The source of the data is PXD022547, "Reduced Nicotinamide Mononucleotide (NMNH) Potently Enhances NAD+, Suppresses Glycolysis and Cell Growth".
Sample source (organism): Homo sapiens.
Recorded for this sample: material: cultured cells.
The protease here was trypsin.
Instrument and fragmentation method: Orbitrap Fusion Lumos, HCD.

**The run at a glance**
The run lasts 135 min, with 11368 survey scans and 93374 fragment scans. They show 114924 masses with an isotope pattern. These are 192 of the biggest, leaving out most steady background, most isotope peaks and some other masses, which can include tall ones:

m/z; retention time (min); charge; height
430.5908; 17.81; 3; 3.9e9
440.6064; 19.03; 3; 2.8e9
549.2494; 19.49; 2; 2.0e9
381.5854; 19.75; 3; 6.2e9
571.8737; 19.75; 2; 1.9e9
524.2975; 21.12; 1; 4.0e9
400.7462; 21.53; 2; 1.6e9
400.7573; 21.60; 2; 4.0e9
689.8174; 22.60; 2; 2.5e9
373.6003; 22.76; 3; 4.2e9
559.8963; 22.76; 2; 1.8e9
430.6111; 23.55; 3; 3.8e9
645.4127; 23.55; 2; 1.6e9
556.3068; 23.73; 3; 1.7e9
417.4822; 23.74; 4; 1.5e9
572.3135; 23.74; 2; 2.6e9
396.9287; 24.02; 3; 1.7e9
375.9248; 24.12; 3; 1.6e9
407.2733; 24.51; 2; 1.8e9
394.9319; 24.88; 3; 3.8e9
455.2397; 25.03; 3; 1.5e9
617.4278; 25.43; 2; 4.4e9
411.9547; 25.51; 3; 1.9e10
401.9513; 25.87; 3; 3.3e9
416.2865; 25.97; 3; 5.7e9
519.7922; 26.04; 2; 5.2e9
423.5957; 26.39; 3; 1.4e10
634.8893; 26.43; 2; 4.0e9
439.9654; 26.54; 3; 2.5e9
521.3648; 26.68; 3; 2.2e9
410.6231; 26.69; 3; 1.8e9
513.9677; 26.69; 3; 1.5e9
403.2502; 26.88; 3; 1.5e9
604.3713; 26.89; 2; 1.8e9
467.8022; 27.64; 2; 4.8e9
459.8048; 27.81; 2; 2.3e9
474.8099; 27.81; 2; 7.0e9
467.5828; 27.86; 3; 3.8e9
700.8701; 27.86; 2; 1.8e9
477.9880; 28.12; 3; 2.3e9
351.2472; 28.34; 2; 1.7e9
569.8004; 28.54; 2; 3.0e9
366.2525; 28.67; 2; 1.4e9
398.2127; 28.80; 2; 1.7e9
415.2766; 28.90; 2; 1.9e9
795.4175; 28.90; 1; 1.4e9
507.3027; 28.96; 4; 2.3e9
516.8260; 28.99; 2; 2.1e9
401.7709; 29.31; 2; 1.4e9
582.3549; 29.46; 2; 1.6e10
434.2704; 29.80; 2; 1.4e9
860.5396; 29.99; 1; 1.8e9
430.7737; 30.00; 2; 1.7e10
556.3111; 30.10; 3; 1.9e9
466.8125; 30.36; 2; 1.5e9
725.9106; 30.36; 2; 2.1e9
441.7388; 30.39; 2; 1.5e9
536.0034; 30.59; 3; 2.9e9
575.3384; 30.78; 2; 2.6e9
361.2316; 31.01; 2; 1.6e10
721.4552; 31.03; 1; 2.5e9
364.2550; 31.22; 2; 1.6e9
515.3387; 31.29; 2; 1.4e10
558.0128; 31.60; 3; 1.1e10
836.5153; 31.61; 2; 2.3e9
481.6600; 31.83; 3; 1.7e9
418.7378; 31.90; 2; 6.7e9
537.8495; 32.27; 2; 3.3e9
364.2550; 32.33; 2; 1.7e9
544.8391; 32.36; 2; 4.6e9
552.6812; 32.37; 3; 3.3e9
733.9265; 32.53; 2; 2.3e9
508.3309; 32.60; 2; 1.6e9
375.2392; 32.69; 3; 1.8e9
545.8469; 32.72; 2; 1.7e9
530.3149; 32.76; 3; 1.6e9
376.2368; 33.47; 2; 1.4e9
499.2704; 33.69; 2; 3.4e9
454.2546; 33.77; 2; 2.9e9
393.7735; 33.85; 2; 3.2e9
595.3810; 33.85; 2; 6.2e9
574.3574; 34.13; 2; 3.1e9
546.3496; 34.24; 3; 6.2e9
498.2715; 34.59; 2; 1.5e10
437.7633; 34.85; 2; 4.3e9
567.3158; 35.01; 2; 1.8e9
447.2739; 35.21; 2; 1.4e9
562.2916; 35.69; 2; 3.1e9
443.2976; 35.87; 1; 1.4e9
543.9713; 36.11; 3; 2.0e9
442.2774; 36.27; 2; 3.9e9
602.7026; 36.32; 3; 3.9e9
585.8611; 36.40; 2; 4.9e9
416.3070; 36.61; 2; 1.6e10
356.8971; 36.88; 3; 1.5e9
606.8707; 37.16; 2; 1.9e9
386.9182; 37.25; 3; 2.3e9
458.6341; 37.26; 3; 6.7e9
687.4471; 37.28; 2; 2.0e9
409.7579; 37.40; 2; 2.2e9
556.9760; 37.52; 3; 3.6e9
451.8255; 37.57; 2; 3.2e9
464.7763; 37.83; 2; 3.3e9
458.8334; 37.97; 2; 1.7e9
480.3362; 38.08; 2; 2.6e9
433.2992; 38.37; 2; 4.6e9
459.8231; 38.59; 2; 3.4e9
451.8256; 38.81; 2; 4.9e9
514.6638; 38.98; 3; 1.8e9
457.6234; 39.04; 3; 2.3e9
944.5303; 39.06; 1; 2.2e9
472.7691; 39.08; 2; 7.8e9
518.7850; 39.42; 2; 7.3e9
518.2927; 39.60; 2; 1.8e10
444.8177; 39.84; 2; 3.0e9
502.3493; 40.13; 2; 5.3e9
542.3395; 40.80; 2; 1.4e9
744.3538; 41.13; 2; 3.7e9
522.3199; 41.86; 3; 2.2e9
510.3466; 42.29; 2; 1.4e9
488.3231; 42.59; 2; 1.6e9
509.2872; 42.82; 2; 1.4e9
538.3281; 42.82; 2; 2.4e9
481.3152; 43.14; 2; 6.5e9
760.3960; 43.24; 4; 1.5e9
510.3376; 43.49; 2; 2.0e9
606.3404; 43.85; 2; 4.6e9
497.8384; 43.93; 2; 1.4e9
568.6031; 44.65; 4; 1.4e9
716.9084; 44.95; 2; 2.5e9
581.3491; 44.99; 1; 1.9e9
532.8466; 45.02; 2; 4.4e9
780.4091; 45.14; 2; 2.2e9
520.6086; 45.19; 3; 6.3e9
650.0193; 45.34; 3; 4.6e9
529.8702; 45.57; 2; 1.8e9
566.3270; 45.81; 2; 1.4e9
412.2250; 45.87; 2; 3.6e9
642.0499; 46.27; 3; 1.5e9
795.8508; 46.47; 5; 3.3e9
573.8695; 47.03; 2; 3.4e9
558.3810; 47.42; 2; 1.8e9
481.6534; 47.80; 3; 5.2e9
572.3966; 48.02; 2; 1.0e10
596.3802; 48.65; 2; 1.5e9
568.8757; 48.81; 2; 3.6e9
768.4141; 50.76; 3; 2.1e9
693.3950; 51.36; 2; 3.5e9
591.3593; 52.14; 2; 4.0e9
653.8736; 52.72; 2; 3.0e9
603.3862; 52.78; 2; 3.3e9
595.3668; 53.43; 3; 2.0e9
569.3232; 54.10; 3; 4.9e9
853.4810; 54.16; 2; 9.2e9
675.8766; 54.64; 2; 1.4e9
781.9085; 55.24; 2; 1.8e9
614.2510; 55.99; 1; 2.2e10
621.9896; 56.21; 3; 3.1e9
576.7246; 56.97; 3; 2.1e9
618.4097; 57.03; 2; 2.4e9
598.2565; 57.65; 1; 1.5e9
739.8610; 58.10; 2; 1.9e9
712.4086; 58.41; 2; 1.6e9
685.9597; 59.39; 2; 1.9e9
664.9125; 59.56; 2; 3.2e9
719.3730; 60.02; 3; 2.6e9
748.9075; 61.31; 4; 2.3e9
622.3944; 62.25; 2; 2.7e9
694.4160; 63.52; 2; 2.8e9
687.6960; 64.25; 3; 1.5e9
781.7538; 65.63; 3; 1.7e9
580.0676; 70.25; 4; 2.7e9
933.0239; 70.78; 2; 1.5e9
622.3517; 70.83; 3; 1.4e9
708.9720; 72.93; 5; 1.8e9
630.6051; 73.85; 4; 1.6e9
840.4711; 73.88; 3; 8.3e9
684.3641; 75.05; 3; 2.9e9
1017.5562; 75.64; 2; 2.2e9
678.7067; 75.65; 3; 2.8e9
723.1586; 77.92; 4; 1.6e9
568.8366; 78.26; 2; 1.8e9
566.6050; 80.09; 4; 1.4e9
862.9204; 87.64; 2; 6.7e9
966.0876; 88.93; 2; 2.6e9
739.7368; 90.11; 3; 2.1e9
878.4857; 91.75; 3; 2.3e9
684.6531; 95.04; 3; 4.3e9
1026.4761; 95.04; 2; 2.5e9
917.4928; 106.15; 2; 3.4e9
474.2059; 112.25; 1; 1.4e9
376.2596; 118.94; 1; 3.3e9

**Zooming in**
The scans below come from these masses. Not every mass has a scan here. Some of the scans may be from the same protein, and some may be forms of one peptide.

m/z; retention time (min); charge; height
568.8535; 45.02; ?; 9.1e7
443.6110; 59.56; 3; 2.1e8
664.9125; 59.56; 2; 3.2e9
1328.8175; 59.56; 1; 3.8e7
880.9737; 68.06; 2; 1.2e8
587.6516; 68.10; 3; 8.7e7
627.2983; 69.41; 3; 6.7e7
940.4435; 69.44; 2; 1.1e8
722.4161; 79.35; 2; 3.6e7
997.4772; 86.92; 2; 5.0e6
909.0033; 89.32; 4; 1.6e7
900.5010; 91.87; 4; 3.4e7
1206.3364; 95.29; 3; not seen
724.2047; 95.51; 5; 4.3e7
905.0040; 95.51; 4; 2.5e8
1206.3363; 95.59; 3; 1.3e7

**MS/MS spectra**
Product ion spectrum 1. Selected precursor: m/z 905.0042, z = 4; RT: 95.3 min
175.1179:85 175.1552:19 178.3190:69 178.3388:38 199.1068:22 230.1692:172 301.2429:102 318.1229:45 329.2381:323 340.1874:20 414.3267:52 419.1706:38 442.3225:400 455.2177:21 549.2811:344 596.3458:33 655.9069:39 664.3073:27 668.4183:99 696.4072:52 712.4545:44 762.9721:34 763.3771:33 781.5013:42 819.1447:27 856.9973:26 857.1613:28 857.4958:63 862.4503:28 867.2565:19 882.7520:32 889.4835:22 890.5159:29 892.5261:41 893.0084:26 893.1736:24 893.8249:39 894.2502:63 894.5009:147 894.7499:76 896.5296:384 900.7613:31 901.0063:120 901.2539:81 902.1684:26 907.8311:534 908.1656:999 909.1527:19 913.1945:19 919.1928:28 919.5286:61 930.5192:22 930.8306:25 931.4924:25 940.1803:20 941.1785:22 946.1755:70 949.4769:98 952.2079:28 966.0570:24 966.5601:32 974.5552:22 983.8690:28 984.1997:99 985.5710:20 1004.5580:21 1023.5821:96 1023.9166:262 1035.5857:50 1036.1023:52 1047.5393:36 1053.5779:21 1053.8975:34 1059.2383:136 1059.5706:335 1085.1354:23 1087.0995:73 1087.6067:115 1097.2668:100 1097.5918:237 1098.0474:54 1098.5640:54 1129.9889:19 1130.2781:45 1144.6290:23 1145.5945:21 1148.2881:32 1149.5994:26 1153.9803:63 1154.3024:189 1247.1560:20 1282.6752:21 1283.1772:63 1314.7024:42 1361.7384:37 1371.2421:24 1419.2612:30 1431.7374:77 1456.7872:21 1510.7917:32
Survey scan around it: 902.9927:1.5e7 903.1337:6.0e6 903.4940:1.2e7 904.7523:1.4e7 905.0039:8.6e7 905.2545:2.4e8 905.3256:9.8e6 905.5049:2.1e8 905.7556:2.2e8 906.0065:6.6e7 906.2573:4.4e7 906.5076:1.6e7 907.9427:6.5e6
Assignment: [+229.1629]-VIPELN[+0.9840]GK[+229.1629]LTGMAFRVPTANVSVVDLTC[+57.0215]R 0.98
From: Glyceraldehyde-3-phosphate dehydrogenase (GAPDH, P04406)
Annotated peaks: 175.1179 is y1, 549.2811 is y4, 664.3073 is y5, 763.3771 is y6, 862.4503 is y7, 949.4769 is y8, 1431.7374 is y13, 907.8311 is y23³⁺, 946.1755 is y24³⁺, 983.8690 is y25³⁺, 1059.2383 is y27³⁺, 329.2381 is b1, 442.3225 is b2, 668.4183 is b4, 781.5013 is b5, 896.5296 is b6, 655.9069 is b8²⁺, 712.4545 is b9²⁺, 762.9721 is b10²⁺, 856.9973 is b12²⁺, 892.5261 is b13²⁺, 966.0570 is b14²⁺, 696.4072 is b15³⁺, 819.1447 is b19³⁺, 857.1613 is b20³⁺, 919.1928 is b22³⁺, 952.2079 is b23³⁺, 1023.5821 is b25³⁺, 1148.2881 is b28³⁺, 318.1229 is y2-NH3, 419.1706 is y3-NH3, 1145.5945 is y21-NH3²⁺, 1035.5857 is b15-NH3²⁺, 1085.1354 is b16-NH3²⁺, 301.2429 is a1, 414.3267 is a2, 199.1068 is internal PT, 340.1874 is internal IPE, 230.1692 is whole tag, 857.4958 is b20³⁺ M+1, 908.1656 is y23³⁺ M+1, 919.5286 is b22³⁺ M+1, 966.5601 is b14²⁺ M+1, 1023.9166 is b25³⁺ M+1, 1059.5706 is y27³⁺ M+1

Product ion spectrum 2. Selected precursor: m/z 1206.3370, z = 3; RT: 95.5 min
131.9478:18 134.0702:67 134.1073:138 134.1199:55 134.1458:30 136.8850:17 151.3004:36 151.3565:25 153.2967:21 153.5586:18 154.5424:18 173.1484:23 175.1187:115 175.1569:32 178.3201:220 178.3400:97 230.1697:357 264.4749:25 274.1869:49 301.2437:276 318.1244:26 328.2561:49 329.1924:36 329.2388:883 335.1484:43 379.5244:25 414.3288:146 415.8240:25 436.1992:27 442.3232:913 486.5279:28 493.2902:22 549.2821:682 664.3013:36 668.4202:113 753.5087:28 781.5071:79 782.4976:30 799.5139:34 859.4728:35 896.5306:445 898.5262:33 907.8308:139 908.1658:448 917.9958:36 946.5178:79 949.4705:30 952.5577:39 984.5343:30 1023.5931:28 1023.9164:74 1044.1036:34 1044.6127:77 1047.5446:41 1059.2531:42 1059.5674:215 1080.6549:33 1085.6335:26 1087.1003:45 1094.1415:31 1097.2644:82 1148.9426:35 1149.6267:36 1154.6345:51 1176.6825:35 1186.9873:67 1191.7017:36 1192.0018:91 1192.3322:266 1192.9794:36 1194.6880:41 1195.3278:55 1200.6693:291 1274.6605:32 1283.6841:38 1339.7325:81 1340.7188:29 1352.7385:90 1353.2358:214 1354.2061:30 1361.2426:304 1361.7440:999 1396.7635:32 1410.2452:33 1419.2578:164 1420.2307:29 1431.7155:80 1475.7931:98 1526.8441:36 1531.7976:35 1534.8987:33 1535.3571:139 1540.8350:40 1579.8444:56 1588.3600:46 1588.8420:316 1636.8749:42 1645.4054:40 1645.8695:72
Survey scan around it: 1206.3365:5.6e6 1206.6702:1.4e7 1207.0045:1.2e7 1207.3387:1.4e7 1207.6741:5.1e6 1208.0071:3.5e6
The same neutral mass as scan 1, in a different charge state and at about the same time. The peaks in common include scan 1's b4, b5, b6, y1, y4, y5, y8 and y13.
Assignment: [+229.1629]-VIPELN[+0.9840]GK[+229.1629]LTGMAFRVPTANVSVVDLTC[+57.0215]R 0.90
From: Glyceraldehyde-3-phosphate dehydrogenase (GAPDH, P04406)
Annotated peaks: 175.1187 is y1, 335.1484 is y2, 436.1992 is y3, 549.2821 is y4, 664.3013 is y5, 949.4705 is y8, 1431.7155 is y13, 1361.2426 is y23²⁺, 1588.3600 is y27²⁺, 329.2388 is b1, 442.3232 is b2, 668.4202 is b4, 781.5071 is b5, 896.5306 is b6, 1044.1036 is b15²⁺, 318.1244 is y2-NH3, 1352.7385 is y23-NH3²⁺, 1410.2452 is y24-NH3²⁺, 1579.8444 is y27-NH3²⁺, 301.2437 is a1, 414.3288 is a2, 753.5087 is a5, 1200.6693 is p-NH3³⁺, 230.1697 is whole tag, 1044.6127 is b15²⁺ M+1, 1353.2358 is y23-NH3²⁺ M+1

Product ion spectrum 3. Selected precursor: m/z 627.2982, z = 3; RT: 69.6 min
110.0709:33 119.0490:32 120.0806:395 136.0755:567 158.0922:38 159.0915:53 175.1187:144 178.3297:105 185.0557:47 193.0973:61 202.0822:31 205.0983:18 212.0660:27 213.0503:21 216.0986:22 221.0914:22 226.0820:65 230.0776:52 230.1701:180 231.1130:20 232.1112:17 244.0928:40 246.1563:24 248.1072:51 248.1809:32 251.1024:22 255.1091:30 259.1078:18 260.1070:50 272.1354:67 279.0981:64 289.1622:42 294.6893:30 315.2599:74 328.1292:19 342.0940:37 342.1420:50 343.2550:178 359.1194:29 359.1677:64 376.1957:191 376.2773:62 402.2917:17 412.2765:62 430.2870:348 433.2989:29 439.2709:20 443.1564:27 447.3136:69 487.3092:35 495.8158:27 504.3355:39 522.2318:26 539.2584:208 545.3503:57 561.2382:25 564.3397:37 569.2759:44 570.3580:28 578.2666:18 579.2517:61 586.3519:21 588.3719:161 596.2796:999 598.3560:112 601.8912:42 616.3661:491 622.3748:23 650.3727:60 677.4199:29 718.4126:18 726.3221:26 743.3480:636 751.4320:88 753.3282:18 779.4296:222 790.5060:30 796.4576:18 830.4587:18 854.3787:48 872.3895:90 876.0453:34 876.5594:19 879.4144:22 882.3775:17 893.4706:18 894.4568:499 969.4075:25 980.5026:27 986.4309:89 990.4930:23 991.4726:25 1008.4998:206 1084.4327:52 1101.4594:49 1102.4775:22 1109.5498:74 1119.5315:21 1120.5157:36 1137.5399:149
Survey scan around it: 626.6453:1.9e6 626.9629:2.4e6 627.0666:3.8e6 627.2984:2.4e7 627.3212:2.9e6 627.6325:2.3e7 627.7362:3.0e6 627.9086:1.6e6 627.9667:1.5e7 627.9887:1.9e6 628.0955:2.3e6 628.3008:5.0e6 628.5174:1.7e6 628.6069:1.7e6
Assignment: [+229.1629]-ISWYDNEFGYSNR 0.99
From: Glyceraldehyde-3-phosphate dehydrogenase (GAPDH, P04406)
Annotated peaks: 175.1187 is y1, 289.1622 is y2, 376.1957 is y3, 539.2584 is y4, 596.2796 is y5, 743.3480 is y6, 872.3895 is y7, 986.4309 is y8, 1101.4594 is y9, 343.2550 is b1, 430.2870 is b2, 616.3661 is b3, 779.4296 is b4, 894.4568 is b5, 1008.4998 is b6, 1137.5399 is b7, 158.0922 is y1-NH3, 272.1354 is y2-NH3, 359.1677 is y3-NH3, 522.2318 is y4-NH3, 578.2666 is y5-H2O, 579.2517 is y5-NH3, 726.3221 is y6-NH3, 854.3787 is y7-H2O, 969.4075 is y8-NH3, 1084.4327 is y9-NH3, 412.2765 is b2-H2O, 598.3560 is b3-H2O, 990.4930 is b6-H2O, 991.4726 is b6-NH3, 1119.5315 is b7-H2O, 1120.5157 is b7-NH3, 315.2599 is a1, 402.2917 is a2, 588.3719 is a3, 751.4320 is a4, 980.5026 is a6, 1109.5498 is a7, 193.0973 is internal GY-CO, 202.0822 is internal SN, 205.0983 is internal FG, 216.0986 is internal NE-CO, 221.0914 is internal GY, 226.0820 is internal NE-H2O, 230.0776 is internal DN, 244.0928 is internal NE, 251.1024 is internal YS, 279.0981 is internal YD, 359.1194 is internal DNE, 120.0806 is F immonium, 136.0755 is Y immonium, 159.0915 is W immonium, 230.1701 is whole tag

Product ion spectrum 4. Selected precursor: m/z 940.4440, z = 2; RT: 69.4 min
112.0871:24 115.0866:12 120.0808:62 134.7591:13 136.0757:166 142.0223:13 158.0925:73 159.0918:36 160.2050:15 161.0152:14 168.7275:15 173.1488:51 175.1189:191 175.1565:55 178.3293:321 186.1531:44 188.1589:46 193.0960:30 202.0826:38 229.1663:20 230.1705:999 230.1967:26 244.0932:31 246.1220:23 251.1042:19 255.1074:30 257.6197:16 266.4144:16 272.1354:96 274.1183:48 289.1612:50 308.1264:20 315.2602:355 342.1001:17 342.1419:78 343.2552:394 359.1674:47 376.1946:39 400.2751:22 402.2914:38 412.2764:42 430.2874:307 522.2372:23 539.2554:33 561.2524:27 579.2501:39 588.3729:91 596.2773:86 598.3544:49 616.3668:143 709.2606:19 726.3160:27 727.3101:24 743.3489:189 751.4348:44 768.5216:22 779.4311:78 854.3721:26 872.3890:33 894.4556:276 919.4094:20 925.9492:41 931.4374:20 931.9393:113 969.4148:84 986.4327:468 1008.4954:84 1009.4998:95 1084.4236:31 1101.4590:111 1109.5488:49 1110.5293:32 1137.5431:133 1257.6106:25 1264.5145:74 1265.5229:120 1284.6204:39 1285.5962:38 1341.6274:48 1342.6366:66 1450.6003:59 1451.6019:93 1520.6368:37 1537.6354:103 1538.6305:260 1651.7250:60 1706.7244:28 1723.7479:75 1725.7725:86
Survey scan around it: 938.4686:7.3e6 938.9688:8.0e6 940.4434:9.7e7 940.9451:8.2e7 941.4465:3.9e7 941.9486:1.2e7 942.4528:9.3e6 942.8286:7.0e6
Same neutral mass as scan 3, in a different charge state and at about the same time. Shared peaks include scan 3's y2, y3, y4, y5, y6, y7, y8 and y9.
Assignment: [+229.1629]-ISWYDNEFGYSNR 0.99
From: Glyceraldehyde-3-phosphate dehydrogenase (GAPDH, P04406)
Annotated peaks: 175.1189 is y1, 289.1612 is y2, 376.1946 is y3, 539.2554 is y4, 596.2773 is y5, 743.3489 is y6, 872.3890 is y7, 986.4327 is y8, 1101.4590 is y9, 1264.5145 is y10, 1450.6003 is y11, 1537.6354 is y12, 343.2552 is b1, 430.2874 is b2, 616.3668 is b3, 779.4311 is b4, 894.4556 is b5, 1008.4954 is b6, 1137.5431 is b7, 1284.6204 is b8, 1341.6274 is b9, 158.0925 is y1-NH3, 272.1354 is y2-NH3, 359.1674 is y3-NH3, 522.2372 is y4-NH3, 579.2501 is y5-NH3, 726.3160 is y6-NH3, 854.3721 is y7-H2O, 969.4148 is y8-NH3, 1084.4236 is y9-NH3, 412.2764 is b2-H2O, 598.3544 is b3-H2O, 315.2602 is a1, 402.2914 is a2, 588.3729 is a3, 751.4348 is a4, 1109.5488 is a7, 931.4374 is p-H2O²⁺, 931.9393 is p-NH3²⁺, 202.0826 is internal SN, 244.0932 is internal NE, 246.1220 is internal SW-CO, 251.1042 is internal YS, 274.1183 is internal SW, 308.1264 is internal GYS, 112.0871 is R-NH3 immonium, 120.0808 is F immonium, 136.0757 is Y immonium, 159.0918 is W immonium, 230.1705 is whole tag, 1009.4998 is b6 M+1, 1342.6366 is b9 M+1, 1451.6019 is y11 M+1

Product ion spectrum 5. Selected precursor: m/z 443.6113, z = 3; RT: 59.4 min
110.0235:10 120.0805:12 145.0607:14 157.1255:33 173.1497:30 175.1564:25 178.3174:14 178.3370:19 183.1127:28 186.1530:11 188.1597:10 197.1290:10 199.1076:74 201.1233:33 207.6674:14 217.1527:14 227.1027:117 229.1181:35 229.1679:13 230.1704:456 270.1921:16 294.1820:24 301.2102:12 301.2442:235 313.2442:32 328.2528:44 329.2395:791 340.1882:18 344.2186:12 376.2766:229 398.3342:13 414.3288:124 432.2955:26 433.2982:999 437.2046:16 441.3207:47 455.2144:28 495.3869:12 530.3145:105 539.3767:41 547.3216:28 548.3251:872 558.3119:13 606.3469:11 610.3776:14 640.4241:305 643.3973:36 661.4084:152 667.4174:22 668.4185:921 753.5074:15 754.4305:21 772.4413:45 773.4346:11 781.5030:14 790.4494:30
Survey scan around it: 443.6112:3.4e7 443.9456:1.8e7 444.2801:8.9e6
Relative to scan 1, the neutral mass is about 2288.18 Da lighter. Shared peaks include that scan's b1, b4 and b5.
Assignment: [+229.1629]-VIPELN[+0.9840]GK[+229.1629] 0.99
From: Glyceraldehyde-3-phosphate dehydrogenase (GAPDH, P04406)
Annotated peaks: 376.2766 is y1, 433.2982 is y2, 217.1527 is y2²⁺, 548.3251 is y3, 661.4084 is y4, 790.4494 is y5, 329.2395 is b1, 539.3767 is b3, 668.4185 is b4, 781.5030 is b5, 530.3145 is y3-H2O, 643.3973 is y4-H2O, 772.4413 is y5-H2O, 301.2442 is a1, 414.3288 is a2, 640.4241 is a4, 753.5074 is a5, 199.1076 is internal PE-CO, 201.1233 is internal LN[+0.9840]-CO, 227.1027 is internal PE, 229.1181 is internal LN[+0.9840], 340.1882 is internal IPE, 455.2144 is internal PELN[+0.9840], 230.1704 is whole tag

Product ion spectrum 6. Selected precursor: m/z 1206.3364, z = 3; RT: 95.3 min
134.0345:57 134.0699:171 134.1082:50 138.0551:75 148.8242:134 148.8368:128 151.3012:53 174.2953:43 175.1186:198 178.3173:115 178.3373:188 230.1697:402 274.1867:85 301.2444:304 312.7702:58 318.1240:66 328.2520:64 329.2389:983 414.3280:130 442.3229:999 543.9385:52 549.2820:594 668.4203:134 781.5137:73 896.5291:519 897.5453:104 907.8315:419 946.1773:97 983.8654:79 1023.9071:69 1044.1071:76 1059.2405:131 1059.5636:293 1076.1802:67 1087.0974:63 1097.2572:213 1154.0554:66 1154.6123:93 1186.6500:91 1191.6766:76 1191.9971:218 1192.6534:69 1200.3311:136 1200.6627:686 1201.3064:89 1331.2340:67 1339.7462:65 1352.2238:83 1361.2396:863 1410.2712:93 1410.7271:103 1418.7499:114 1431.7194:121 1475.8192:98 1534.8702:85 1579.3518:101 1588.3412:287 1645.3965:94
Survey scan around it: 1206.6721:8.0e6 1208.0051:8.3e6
Same neutral mass as scan 1, in a different charge state and at about the same time. The peaks in common include scan 1's b1, b2, b4, b6, y1, y4 and y13.
Assignment: [+229.1629]-VIPELN[+0.9840]GK[+229.1629]LTGMAFRVPTANVSVVDLTC[+57.0215]R 0.90
From: Glyceraldehyde-3-phosphate dehydrogenase (GAPDH, P04406)
Annotated peaks: 175.1186 is y1, 549.2820 is y4, 1431.7194 is y13, 1361.2396 is y23²⁺, 1418.7499 is y24²⁺, 1588.3412 is y27²⁺, 329.2389 is b1, 442.3229 is b2, 668.4203 is b4, 896.5291 is b6, 1044.1071 is b15²⁺, 1534.8702 is b25²⁺, 318.1240 is y2-NH3, 1352.2238 is y23-H2O²⁺, 1579.3518 is y27-H2O²⁺, 301.2444 is a1, 414.3280 is a2, 1200.3311 is p-H2O³⁺, 1200.6627 is p-NH3³⁺, 230.1697 is whole tag

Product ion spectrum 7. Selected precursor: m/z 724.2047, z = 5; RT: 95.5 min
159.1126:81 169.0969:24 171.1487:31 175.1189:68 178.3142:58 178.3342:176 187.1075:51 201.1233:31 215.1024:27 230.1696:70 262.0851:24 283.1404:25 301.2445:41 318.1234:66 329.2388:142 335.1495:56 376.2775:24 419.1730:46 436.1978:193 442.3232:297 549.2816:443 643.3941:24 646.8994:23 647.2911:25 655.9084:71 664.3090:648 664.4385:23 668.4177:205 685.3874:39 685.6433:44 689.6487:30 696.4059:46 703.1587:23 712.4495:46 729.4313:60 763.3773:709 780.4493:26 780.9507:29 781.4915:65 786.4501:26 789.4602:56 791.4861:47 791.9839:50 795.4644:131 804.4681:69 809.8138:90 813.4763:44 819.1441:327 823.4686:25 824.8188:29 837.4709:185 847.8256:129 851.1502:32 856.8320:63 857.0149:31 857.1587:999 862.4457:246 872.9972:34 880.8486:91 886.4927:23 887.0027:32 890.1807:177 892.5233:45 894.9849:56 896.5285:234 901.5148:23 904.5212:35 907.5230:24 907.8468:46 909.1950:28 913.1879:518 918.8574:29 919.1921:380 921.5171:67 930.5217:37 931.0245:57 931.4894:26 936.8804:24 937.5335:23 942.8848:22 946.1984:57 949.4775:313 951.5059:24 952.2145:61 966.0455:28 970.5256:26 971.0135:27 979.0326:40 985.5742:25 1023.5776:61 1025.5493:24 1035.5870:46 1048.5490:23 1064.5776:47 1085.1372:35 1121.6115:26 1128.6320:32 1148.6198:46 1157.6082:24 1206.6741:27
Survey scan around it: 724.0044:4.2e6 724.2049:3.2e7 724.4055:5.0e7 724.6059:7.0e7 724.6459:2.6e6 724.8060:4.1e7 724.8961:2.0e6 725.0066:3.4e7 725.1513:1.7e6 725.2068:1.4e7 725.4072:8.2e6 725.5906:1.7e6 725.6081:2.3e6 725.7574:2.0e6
The same neutral mass as scan 6, in a different charge state and at about the same time. The peaks in common include scan 6's b1, b2, b4, b6, y1 and y4.
Assignment: [+229.1629]-VIPELN[+0.9840]GK[+229.1629]LTGMAFRVPTANVSVVDLTC[+57.0215]R 0.99
From: Glyceraldehyde-3-phosphate dehydrogenase (GAPDH, P04406)
Annotated peaks: 175.1189 is y1, 335.1495 is y2, 436.1978 is y3, 549.2816 is y4, 664.3090 is y5, 763.3773 is y6, 862.4457 is y7, 949.4775 is y8, 1048.5490 is y9, 329.2388 is b1, 442.3232 is b2, 668.4177 is b4, 896.5285 is b6, 655.9084 is b8²⁺, 712.4495 is b9²⁺, 791.4861 is b11²⁺, 892.5233 is b13²⁺, 696.4059 is b15³⁺, 729.4313 is b16³⁺, 795.4644 is b18³⁺, 819.1441 is b19³⁺, 857.1587 is b20³⁺, 890.1807 is b21³⁺, 919.1921 is b22³⁺, 952.2145 is b23³⁺, 1023.5776 is b25³⁺, 318.1234 is y2-NH3, 419.1730 is y3-NH3, 646.8994 is b8-H2O²⁺, 1035.5870 is b15-NH3²⁺, 1085.1372 is b16-NH3²⁺, 301.2445 is a1, 159.1126 is internal VS-CO, 169.0969 is internal VS-H2O, 187.1075 is internal VS, 215.1024 is internal VD, 262.0851 is internal TC[+57.0215], 643.3941 is internal LN[+0.9840]GK[+229.1629], 230.1696 is whole tag, 791.9839 is b11²⁺ M+1

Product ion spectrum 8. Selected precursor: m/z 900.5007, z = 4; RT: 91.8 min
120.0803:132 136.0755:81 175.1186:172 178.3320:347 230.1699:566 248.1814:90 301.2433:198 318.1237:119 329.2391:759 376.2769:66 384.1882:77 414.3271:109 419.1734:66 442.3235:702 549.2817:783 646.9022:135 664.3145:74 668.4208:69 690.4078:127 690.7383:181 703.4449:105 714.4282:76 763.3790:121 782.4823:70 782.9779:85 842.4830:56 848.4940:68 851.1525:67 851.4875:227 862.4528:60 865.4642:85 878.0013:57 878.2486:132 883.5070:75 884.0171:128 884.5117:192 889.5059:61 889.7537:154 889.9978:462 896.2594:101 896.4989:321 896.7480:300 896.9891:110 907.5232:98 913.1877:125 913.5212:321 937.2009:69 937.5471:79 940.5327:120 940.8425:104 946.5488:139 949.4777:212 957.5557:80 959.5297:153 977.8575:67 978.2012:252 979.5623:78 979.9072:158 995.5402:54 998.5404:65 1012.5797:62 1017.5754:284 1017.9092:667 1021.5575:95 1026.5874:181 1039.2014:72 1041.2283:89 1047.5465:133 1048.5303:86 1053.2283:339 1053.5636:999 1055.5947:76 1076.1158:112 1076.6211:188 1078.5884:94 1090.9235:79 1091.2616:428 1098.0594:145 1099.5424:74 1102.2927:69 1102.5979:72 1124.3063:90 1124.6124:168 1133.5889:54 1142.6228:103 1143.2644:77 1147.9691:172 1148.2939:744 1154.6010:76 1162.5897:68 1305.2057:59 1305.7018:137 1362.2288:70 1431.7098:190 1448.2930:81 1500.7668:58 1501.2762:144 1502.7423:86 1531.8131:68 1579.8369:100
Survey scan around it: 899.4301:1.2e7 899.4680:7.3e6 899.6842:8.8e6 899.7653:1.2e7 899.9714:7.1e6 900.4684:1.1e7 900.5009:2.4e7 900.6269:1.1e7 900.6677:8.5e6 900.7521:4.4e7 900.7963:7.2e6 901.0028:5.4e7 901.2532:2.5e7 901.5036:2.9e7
Against scan 7, the neutral mass is about 18.01 Da lighter. The peaks in common include that scan's b2, b4, y1, y4, y5, y6, y7 and y8. Moved by the same mass, divided by the ion's charge: that scan's b8²⁺ to 646.9022, b9²⁺ to 703.4449, b11²⁺ to 782.4823, b13²⁺ to 883.5070, b15³⁺ to 690.4078.
Assignment: [+229.1629]-VIPELN[-17.0265]GK[+229.1629]LTGMAFRVPTANVSVVDLTC[+57.0215]R 0.70
From: Glyceraldehyde-3-phosphate dehydrogenase (GAPDH, P04406), if the peptide is right
Annotated peaks: 175.1186 is y1, 549.2817 is y4, 664.3145 is y5, 763.3790 is y6, 862.4528 is y7, 949.4777 is y8, 1162.5897 is y10, 1431.7098 is y13, 977.8575 is y25³⁺, 1053.2283 is y27³⁺, 1090.9235 is y28³⁺, 329.2391 is b1, 442.3235 is b2, 668.4208 is b4, 646.9022 is b8²⁺, 703.4449 is b9²⁺, 782.4823 is b11²⁺, 883.5070 is b13²⁺, 690.4078 is b15³⁺, 851.1525 is b20³⁺, 913.1877 is b22³⁺, 1017.5754 is b25³⁺, 318.1237 is y2-NH3, 419.1734 is y3-NH3, 1026.5874 is b15-NH3²⁺, 1076.1158 is b16-NH3²⁺, 301.2433 is a1, 414.3271 is a2, 384.1882 is internal PTAN, 851.4875 is internal PELN[-17.0265]GK[+229.1629], 120.0803 is F immonium, 230.1699 is whole tag, 690.7383 is b15³⁺ M+1, 782.9779 is b11²⁺ M+1, 913.5212 is b22³⁺ M+1, 1017.9092 is b25³⁺ M+1, 1053.5636 is y27³⁺ M+1, 1076.6211 is b16-NH3²⁺ M+1

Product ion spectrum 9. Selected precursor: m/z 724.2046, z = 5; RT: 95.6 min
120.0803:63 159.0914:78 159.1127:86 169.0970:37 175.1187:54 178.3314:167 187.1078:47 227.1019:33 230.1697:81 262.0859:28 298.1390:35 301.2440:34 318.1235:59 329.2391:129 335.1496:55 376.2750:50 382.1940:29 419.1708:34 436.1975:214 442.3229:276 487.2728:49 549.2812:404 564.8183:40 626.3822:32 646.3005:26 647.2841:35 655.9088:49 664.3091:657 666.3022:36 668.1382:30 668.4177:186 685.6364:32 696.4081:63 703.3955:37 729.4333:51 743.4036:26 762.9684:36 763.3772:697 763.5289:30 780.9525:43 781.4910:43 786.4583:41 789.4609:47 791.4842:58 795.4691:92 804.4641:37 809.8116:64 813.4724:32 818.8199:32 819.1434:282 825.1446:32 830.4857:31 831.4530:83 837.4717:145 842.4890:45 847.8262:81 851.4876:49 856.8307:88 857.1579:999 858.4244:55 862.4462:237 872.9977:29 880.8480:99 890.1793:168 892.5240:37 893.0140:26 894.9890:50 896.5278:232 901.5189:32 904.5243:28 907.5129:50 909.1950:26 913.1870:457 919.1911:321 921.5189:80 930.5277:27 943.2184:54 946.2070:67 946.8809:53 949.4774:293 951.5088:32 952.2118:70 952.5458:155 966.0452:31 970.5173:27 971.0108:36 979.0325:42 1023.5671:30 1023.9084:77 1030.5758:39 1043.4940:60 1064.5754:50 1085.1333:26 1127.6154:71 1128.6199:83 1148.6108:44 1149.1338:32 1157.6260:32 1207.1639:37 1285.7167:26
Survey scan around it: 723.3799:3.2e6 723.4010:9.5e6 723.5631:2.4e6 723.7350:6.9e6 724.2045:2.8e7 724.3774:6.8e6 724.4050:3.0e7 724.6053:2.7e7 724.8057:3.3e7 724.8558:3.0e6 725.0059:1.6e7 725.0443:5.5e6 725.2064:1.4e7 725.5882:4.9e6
The same precursor as scan 7 and at about the same time. Shared peaks include that scan's y1, y2, y3, y4, y5, y6, y7 and y8.
Assignment: [+229.1629]-VIPELN[+0.9840]GK[+229.1629]LTGMAFRVPTANVSVVDLTC[+57.0215]R 0.99
From: Glyceraldehyde-3-phosphate dehydrogenase (GAPDH, P04406)
Annotated peaks: 175.1187 is y1, 335.1496 is y2, 436.1975 is y3, 549.2812 is y4, 664.3091 is y5, 763.3772 is y6, 382.1940 is y6²⁺, 862.4462 is y7, 949.4774 is y8, 329.2391 is b1, 442.3229 is b2, 668.4177 is b4, 896.5278 is b6, 655.9088 is b8²⁺, 762.9684 is b10²⁺, 791.4842 is b11²⁺, 892.5240 is b13²⁺, 696.4081 is b15³⁺, 729.4333 is b16³⁺, 795.4691 is b18³⁺, 819.1434 is b19³⁺, 857.1579 is b20³⁺, 890.1793 is b21³⁺, 919.1911 is b22³⁺, 952.2118 is b23³⁺, 318.1235 is y2-NH3, 419.1708 is y3-NH3, 646.3005 is y5-H2O, 647.2841 is y5-NH3, 1085.1333 is b16-NH3²⁺, 301.2440 is a1, 159.1127 is internal VS-CO, 169.0970 is internal VS-H2O, 187.1078 is internal VS, 227.1019 is internal PE, 262.0859 is internal TC[+57.0215], 120.0803 is F immonium, 230.1697 is whole tag, 952.5458 is b23³⁺ M+1

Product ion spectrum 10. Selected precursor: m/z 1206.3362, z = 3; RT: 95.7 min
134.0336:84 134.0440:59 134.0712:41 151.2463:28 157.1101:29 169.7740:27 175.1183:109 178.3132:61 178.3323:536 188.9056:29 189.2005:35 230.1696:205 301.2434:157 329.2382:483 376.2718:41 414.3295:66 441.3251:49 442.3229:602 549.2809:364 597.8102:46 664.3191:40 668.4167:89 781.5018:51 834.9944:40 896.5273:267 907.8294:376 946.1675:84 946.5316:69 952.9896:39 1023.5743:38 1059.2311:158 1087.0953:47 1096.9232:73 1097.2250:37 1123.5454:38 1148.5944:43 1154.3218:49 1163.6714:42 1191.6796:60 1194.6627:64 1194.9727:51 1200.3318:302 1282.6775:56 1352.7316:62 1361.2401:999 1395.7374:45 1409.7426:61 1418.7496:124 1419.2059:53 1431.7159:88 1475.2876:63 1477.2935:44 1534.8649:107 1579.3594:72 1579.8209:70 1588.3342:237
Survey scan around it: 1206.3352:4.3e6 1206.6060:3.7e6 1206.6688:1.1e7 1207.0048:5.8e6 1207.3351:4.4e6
Same neutral mass as scan 9, at another charge and at about the same time. Recurring here: that scan's b1, b2, b4, b6, y1 and y4.
Assignment: [+229.1629]-VIPELN[+0.9840]GK[+229.1629]LTGMAFRVPTANVSVVDLTC[+57.0215]R 0.90
From: Glyceraldehyde-3-phosphate dehydrogenase (GAPDH, P04406)
Annotated peaks: 175.1183 is y1, 549.2809 is y4, 1431.7159 is y13, 1361.2401 is y23²⁺, 1418.7496 is y24²⁺, 1475.2876 is y25²⁺, 1588.3342 is y27²⁺, 1059.2311 is y27³⁺, 1096.9232 is y28³⁺, 329.2382 is b1, 442.3229 is b2, 668.4167 is b4, 781.5018 is b5, 896.5273 is b6, 1534.8649 is b25²⁺, 1352.7316 is y23-NH3²⁺, 1409.7426 is y24-H2O²⁺, 1579.8209 is y27-NH3²⁺, 301.2434 is a1, 414.3295 is a2, 1200.3318 is p-H2O³⁺, 230.1696 is whole tag

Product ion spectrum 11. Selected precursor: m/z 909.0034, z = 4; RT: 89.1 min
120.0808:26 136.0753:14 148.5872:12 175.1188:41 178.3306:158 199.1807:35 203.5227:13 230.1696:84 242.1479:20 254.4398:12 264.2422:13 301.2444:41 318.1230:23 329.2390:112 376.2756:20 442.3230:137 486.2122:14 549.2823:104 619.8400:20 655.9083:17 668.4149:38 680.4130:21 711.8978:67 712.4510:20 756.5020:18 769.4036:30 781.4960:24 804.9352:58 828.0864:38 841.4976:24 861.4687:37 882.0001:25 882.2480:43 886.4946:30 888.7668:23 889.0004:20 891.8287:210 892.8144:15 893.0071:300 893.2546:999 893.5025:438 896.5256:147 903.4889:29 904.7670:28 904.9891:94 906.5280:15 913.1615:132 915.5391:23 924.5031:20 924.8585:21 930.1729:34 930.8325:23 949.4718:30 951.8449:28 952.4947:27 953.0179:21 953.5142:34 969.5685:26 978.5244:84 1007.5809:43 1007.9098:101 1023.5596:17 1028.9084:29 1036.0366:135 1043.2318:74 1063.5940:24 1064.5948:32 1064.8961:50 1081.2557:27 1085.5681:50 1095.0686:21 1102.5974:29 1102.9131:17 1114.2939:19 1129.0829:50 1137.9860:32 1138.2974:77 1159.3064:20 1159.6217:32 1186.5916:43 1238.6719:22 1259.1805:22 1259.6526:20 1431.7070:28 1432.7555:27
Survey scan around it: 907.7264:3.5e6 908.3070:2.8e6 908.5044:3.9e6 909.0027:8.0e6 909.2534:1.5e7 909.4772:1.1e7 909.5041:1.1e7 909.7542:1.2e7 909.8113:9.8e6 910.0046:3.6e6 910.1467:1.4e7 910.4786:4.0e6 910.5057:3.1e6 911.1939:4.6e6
Relative to scan 2, this peptide measures about 16.00 Da heavier. Shared peaks include scan 2's b2, b4, b5, b6, y1, y4, y8 and y13.
Assignment: [+229.1629]-VIPELN[+0.9840]GK[+229.1629]LTGM[+15.9949]AFRVPTANVSVVDLTC[+57.0215]R 0.90
From: Glyceraldehyde-3-phosphate dehydrogenase (GAPDH, P04406)
Annotated peaks: 175.1188 is y1, 549.2823 is y4, 949.4718 is y8, 1431.7070 is y13, 913.1615 is y23³⁺, 329.2390 is b1, 442.3230 is b2, 668.4149 is b4, 781.4960 is b5, 896.5256 is b6, 655.9083 is b8²⁺, 712.4510 is b9²⁺, 1028.9084 is b25³⁺, 318.1230 is y2-NH3, 301.2444 is a1, 893.0071 is p-CH4SO⁴⁺, 120.0808 is F immonium, 230.1696 is whole tag, 893.2546 is p-CH4SO⁴⁺ M+1, 893.5025 is p-CH4SO⁴⁺ M+2

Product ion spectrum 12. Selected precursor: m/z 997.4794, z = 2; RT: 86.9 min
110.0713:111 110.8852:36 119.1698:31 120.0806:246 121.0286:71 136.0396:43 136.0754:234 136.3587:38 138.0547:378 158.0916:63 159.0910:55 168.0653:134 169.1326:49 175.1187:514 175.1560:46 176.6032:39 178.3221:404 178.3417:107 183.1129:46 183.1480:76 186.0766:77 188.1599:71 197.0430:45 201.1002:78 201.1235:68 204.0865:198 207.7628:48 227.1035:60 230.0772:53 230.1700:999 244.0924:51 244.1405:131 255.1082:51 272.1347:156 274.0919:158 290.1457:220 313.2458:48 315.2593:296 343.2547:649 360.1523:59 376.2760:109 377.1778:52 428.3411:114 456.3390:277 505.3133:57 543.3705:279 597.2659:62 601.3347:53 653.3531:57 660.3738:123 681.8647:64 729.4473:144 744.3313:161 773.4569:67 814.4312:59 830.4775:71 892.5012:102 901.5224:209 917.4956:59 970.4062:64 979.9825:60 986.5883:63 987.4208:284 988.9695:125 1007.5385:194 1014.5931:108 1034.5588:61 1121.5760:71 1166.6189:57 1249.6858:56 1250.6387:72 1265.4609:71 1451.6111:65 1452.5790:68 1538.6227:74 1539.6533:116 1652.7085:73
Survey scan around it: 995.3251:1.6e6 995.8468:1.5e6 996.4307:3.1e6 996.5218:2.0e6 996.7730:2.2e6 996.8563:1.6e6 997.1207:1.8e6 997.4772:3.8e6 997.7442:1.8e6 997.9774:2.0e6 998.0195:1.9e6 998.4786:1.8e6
Assignment: [+229.1629]-LISWYDNEFGYSN[+0.9840]R 0.99
From: Glyceraldehyde-3-phosphate dehydrogenase (GAPDH, P04406)
Annotated peaks: 175.1187 is y1, 290.1457 is y2, 377.1778 is y3, 597.2659 is y5, 744.3313 is y6, 987.4208 is y8, 1538.6227 is y12, 343.2547 is b1, 456.3390 is b2, 543.3705 is b3, 729.4473 is b4, 892.5012 is b5, 1007.5385 is b6, 1121.5760 is b7, 1250.6387 is b8, 158.0916 is y1-NH3, 272.1347 is y2-H2O, 360.1523 is y3-NH3, 315.2593 is a1, 428.3411 is a2, 988.9695 is p-NH3²⁺, 183.1129 is internal IS-H2O, 201.1235 is internal IS, 230.0772 is internal DN, 244.0924 is internal NE, 120.0806 is F immonium, 136.0754 is Y immonium, 159.0910 is W immonium, 230.1700 is whole tag

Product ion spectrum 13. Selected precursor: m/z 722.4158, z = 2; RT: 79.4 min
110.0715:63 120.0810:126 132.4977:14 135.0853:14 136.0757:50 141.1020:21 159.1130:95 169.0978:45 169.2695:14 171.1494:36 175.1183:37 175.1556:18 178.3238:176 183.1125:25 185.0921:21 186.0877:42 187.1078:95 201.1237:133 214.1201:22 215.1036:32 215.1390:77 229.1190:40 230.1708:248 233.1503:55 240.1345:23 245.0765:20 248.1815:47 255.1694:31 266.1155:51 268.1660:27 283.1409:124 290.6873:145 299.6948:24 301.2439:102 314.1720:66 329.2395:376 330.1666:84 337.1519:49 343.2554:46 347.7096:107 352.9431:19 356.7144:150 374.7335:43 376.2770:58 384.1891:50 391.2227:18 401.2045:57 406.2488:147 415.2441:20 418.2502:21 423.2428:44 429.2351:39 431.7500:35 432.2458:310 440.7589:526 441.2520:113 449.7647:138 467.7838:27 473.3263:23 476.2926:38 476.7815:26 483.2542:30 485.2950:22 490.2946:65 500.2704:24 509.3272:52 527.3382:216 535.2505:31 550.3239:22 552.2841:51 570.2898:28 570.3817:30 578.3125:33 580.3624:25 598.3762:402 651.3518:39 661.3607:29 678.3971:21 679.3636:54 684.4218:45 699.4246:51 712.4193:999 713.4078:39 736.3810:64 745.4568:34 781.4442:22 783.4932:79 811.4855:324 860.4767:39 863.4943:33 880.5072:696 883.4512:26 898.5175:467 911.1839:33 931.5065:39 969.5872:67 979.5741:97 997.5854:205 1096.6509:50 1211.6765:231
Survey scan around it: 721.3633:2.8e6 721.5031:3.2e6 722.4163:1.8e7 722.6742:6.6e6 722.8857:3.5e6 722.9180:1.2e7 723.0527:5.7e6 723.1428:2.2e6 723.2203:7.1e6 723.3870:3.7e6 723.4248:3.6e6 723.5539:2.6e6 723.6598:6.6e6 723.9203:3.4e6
Assignment: [+229.1629]-VPTANVSVVDLT 0.99
From: Glyceraldehyde-3-phosphate dehydrogenase (GAPDH, P04406)
Annotated peaks: 233.1503 is y2, 329.2395 is b1, 527.3382 is b3, 598.3762 is b4, 712.4193 is b5, 811.4855 is b6, 898.5175 is b7, 997.5854 is b8, 1096.6509 is b9, 1211.6765 is b10, 215.1390 is y2-H2O, 330.1666 is y3-H2O, 429.2351 is y4-H2O, 509.3272 is b3-H2O, 580.3624 is b4-H2O, 880.5072 is b7-H2O, 979.5741 is b8-H2O, 301.2439 is a1, 570.3817 is a4, 684.4218 is a5, 783.4932 is a6, 969.5872 is a8, 713.4078 is p-H2O²⁺, 159.1130 is internal VS-CO, 169.0978 is internal VS-H2O, 186.0877 is internal AN, 187.1078 is internal VS, 201.1237 is internal DL-CO, 214.1201 is internal NV, 215.1036 is internal VD, 229.1190 is internal DL, 314.1720 is internal VVD, 384.1891 is internal PTAN, 401.2045 is internal SVVD, 483.2542 is internal PTANV, 570.2898 is internal PTANVS, 230.1708 is whole tag

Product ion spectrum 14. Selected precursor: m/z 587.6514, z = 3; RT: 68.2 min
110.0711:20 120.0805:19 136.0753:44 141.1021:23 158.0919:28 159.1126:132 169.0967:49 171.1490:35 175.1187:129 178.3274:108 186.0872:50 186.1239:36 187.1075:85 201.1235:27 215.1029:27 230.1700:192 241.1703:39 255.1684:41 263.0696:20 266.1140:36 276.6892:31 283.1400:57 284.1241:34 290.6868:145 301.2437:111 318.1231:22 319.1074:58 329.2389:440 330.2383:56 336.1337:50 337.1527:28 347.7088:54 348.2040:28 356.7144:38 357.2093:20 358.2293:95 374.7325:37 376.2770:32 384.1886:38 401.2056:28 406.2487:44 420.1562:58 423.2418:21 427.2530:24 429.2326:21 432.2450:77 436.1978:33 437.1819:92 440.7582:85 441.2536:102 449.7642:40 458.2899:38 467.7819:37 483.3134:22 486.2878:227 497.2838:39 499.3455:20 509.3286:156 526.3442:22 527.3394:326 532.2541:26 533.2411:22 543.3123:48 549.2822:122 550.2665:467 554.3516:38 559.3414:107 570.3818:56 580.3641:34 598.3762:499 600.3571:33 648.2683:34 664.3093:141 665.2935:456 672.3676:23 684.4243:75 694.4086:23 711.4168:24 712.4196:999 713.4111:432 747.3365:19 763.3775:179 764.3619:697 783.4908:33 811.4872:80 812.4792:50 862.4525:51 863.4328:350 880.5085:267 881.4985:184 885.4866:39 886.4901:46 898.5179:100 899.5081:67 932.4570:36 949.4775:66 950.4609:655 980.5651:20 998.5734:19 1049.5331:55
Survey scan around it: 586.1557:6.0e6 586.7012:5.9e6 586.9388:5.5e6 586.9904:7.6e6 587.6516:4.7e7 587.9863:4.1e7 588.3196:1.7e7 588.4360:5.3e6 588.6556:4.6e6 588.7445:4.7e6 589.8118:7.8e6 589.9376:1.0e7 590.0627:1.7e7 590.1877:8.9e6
Assignment: unknown

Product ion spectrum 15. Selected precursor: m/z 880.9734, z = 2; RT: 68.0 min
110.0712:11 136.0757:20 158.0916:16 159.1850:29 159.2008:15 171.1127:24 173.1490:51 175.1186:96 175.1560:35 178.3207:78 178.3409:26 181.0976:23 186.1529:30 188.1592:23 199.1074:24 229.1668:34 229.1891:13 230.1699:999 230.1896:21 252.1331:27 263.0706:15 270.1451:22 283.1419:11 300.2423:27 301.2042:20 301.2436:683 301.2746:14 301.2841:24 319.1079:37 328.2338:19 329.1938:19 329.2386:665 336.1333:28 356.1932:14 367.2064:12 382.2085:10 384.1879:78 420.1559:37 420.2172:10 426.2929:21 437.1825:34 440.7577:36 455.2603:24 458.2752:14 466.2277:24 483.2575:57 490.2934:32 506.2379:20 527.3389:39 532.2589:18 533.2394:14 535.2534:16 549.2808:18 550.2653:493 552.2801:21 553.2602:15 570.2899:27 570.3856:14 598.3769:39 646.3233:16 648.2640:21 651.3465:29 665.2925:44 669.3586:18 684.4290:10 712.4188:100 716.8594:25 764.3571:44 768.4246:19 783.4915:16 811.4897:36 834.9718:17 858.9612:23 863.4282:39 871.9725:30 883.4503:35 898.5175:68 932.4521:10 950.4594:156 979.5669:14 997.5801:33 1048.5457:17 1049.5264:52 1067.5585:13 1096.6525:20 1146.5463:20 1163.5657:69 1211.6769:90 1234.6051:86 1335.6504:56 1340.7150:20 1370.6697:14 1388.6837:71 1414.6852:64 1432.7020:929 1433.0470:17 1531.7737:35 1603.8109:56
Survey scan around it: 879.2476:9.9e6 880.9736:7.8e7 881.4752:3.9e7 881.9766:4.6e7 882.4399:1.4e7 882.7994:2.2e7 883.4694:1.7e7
Assignment: not identified

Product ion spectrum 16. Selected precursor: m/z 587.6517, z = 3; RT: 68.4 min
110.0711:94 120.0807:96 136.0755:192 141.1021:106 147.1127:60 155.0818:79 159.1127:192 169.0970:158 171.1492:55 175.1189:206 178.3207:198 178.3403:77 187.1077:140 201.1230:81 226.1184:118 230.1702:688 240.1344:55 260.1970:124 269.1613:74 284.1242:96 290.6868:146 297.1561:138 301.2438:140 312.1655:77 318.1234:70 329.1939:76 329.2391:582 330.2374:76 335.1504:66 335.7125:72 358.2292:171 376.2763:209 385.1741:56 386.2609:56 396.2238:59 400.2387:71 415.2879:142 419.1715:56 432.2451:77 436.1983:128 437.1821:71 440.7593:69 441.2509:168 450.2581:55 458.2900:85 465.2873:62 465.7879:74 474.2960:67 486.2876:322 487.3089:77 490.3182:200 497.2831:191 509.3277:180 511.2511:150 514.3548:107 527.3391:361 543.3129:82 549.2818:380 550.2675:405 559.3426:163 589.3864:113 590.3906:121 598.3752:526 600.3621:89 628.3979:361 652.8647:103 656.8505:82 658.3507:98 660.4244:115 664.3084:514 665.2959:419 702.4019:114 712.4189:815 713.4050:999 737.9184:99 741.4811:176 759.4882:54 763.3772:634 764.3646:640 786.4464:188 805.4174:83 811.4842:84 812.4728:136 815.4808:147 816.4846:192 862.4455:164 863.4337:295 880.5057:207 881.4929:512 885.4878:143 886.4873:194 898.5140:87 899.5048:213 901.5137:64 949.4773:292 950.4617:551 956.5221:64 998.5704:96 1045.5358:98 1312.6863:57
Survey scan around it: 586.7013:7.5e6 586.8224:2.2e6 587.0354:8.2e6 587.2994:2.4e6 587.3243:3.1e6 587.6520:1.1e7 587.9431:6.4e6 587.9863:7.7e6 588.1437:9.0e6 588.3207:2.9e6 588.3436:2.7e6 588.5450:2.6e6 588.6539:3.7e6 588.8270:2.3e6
Against scan 9, the neutral mass is about 1856.05 Da lighter. Recurring here: scan 9's y1, y2, y3, y4, y5, y6, y7 and y8.
Assignment: [+229.1629]-VPTAN[+0.9840]VSVVDLTC[+57.0215]R 0.90
From: Glyceraldehyde-3-phosphate dehydrogenase (GAPDH, P04406)
Annotated peaks: 175.1189 is y1, 335.1504 is y2, 436.1983 is y3, 549.2818 is y4, 664.3084 is y5, 763.3772 is y6, 862.4455 is y7, 949.4773 is y8, 329.2391 is b1, 527.3391 is b3, 598.3752 is b4, 713.4050 is b5, 812.4728 is b6, 899.5048 is b7, 998.5704 is b8, 318.1234 is y2-NH3, 419.1715 is y3-NH3, 509.3277 is b3-H2O, 881.4929 is b7-H2O, 301.2438 is a1, 385.1741 is internal PTAN[+0.9840], 230.1702 is whole tag

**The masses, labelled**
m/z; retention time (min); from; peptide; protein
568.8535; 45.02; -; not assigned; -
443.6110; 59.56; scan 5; [+229.1629]-VIPELN[+0.9840]GK[+229.1629]; GAPDH
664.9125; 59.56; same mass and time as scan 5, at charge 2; [+229.1629]-VIPELN[+0.9840]GK[+229.1629]; GAPDH
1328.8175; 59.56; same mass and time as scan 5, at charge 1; [+229.1629]-VIPELN[+0.9840]GK[+229.1629]; GAPDH
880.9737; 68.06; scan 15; not assigned; -
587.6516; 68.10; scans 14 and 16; [+229.1629]-VPTAN[+0.9840]VSVVDLTC[+57.0215]R; GAPDH
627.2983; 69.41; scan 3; [+229.1629]-ISWYDNEFGYSNR; GAPDH
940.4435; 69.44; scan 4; [+229.1629]-ISWYDNEFGYSNR; GAPDH
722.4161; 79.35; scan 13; [+229.1629]-VPTANVSVVDLT; GAPDH
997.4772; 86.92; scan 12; [+229.1629]-LISWYDNEFGYSN[+0.9840]R; GAPDH
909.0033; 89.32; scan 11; [+229.1629]-VIPELN[+0.9840]GK[+229.1629]LTGM[+15.9949]AFRVPTANVSVVDLTC[+57.0215]R; GAPDH
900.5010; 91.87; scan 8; [+229.1629]-VIPELN[-17.0265]GK[+229.1629]LTGMAFRVPTANVSVVDLTC[+57.0215]R (uncertain); GAPDH, if the peptide is right
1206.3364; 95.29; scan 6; [+229.1629]-VIPELN[+0.9840]GK[+229.1629]LTGMAFRVPTANVSVVDLTC[+57.0215]R; GAPDH
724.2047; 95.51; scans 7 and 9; [+229.1629]-VIPELN[+0.9840]GK[+229.1629]LTGMAFRVPTANVSVVDLTC[+57.0215]R; GAPDH
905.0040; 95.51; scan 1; [+229.1629]-VIPELN[+0.9840]GK[+229.1629]LTGMAFRVPTANVSVVDLTC[+57.0215]R; GAPDH
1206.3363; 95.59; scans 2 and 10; [+229.1629]-VIPELN[+0.9840]GK[+229.1629]LTGMAFRVPTANVSVVDLTC[+57.0215]R; GAPDH

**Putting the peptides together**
- Scans 1, 2, 3, 4, 5, 6, 7, 9, 10, 11, 12, 13 and 16: 6 peptides of Glyceraldehyde-3-phosphate dehydrogenase (GAPDH, P04406). These scans cover residues 220-248 and 310-323 of its 335 residues. Scan 8 may belong here too.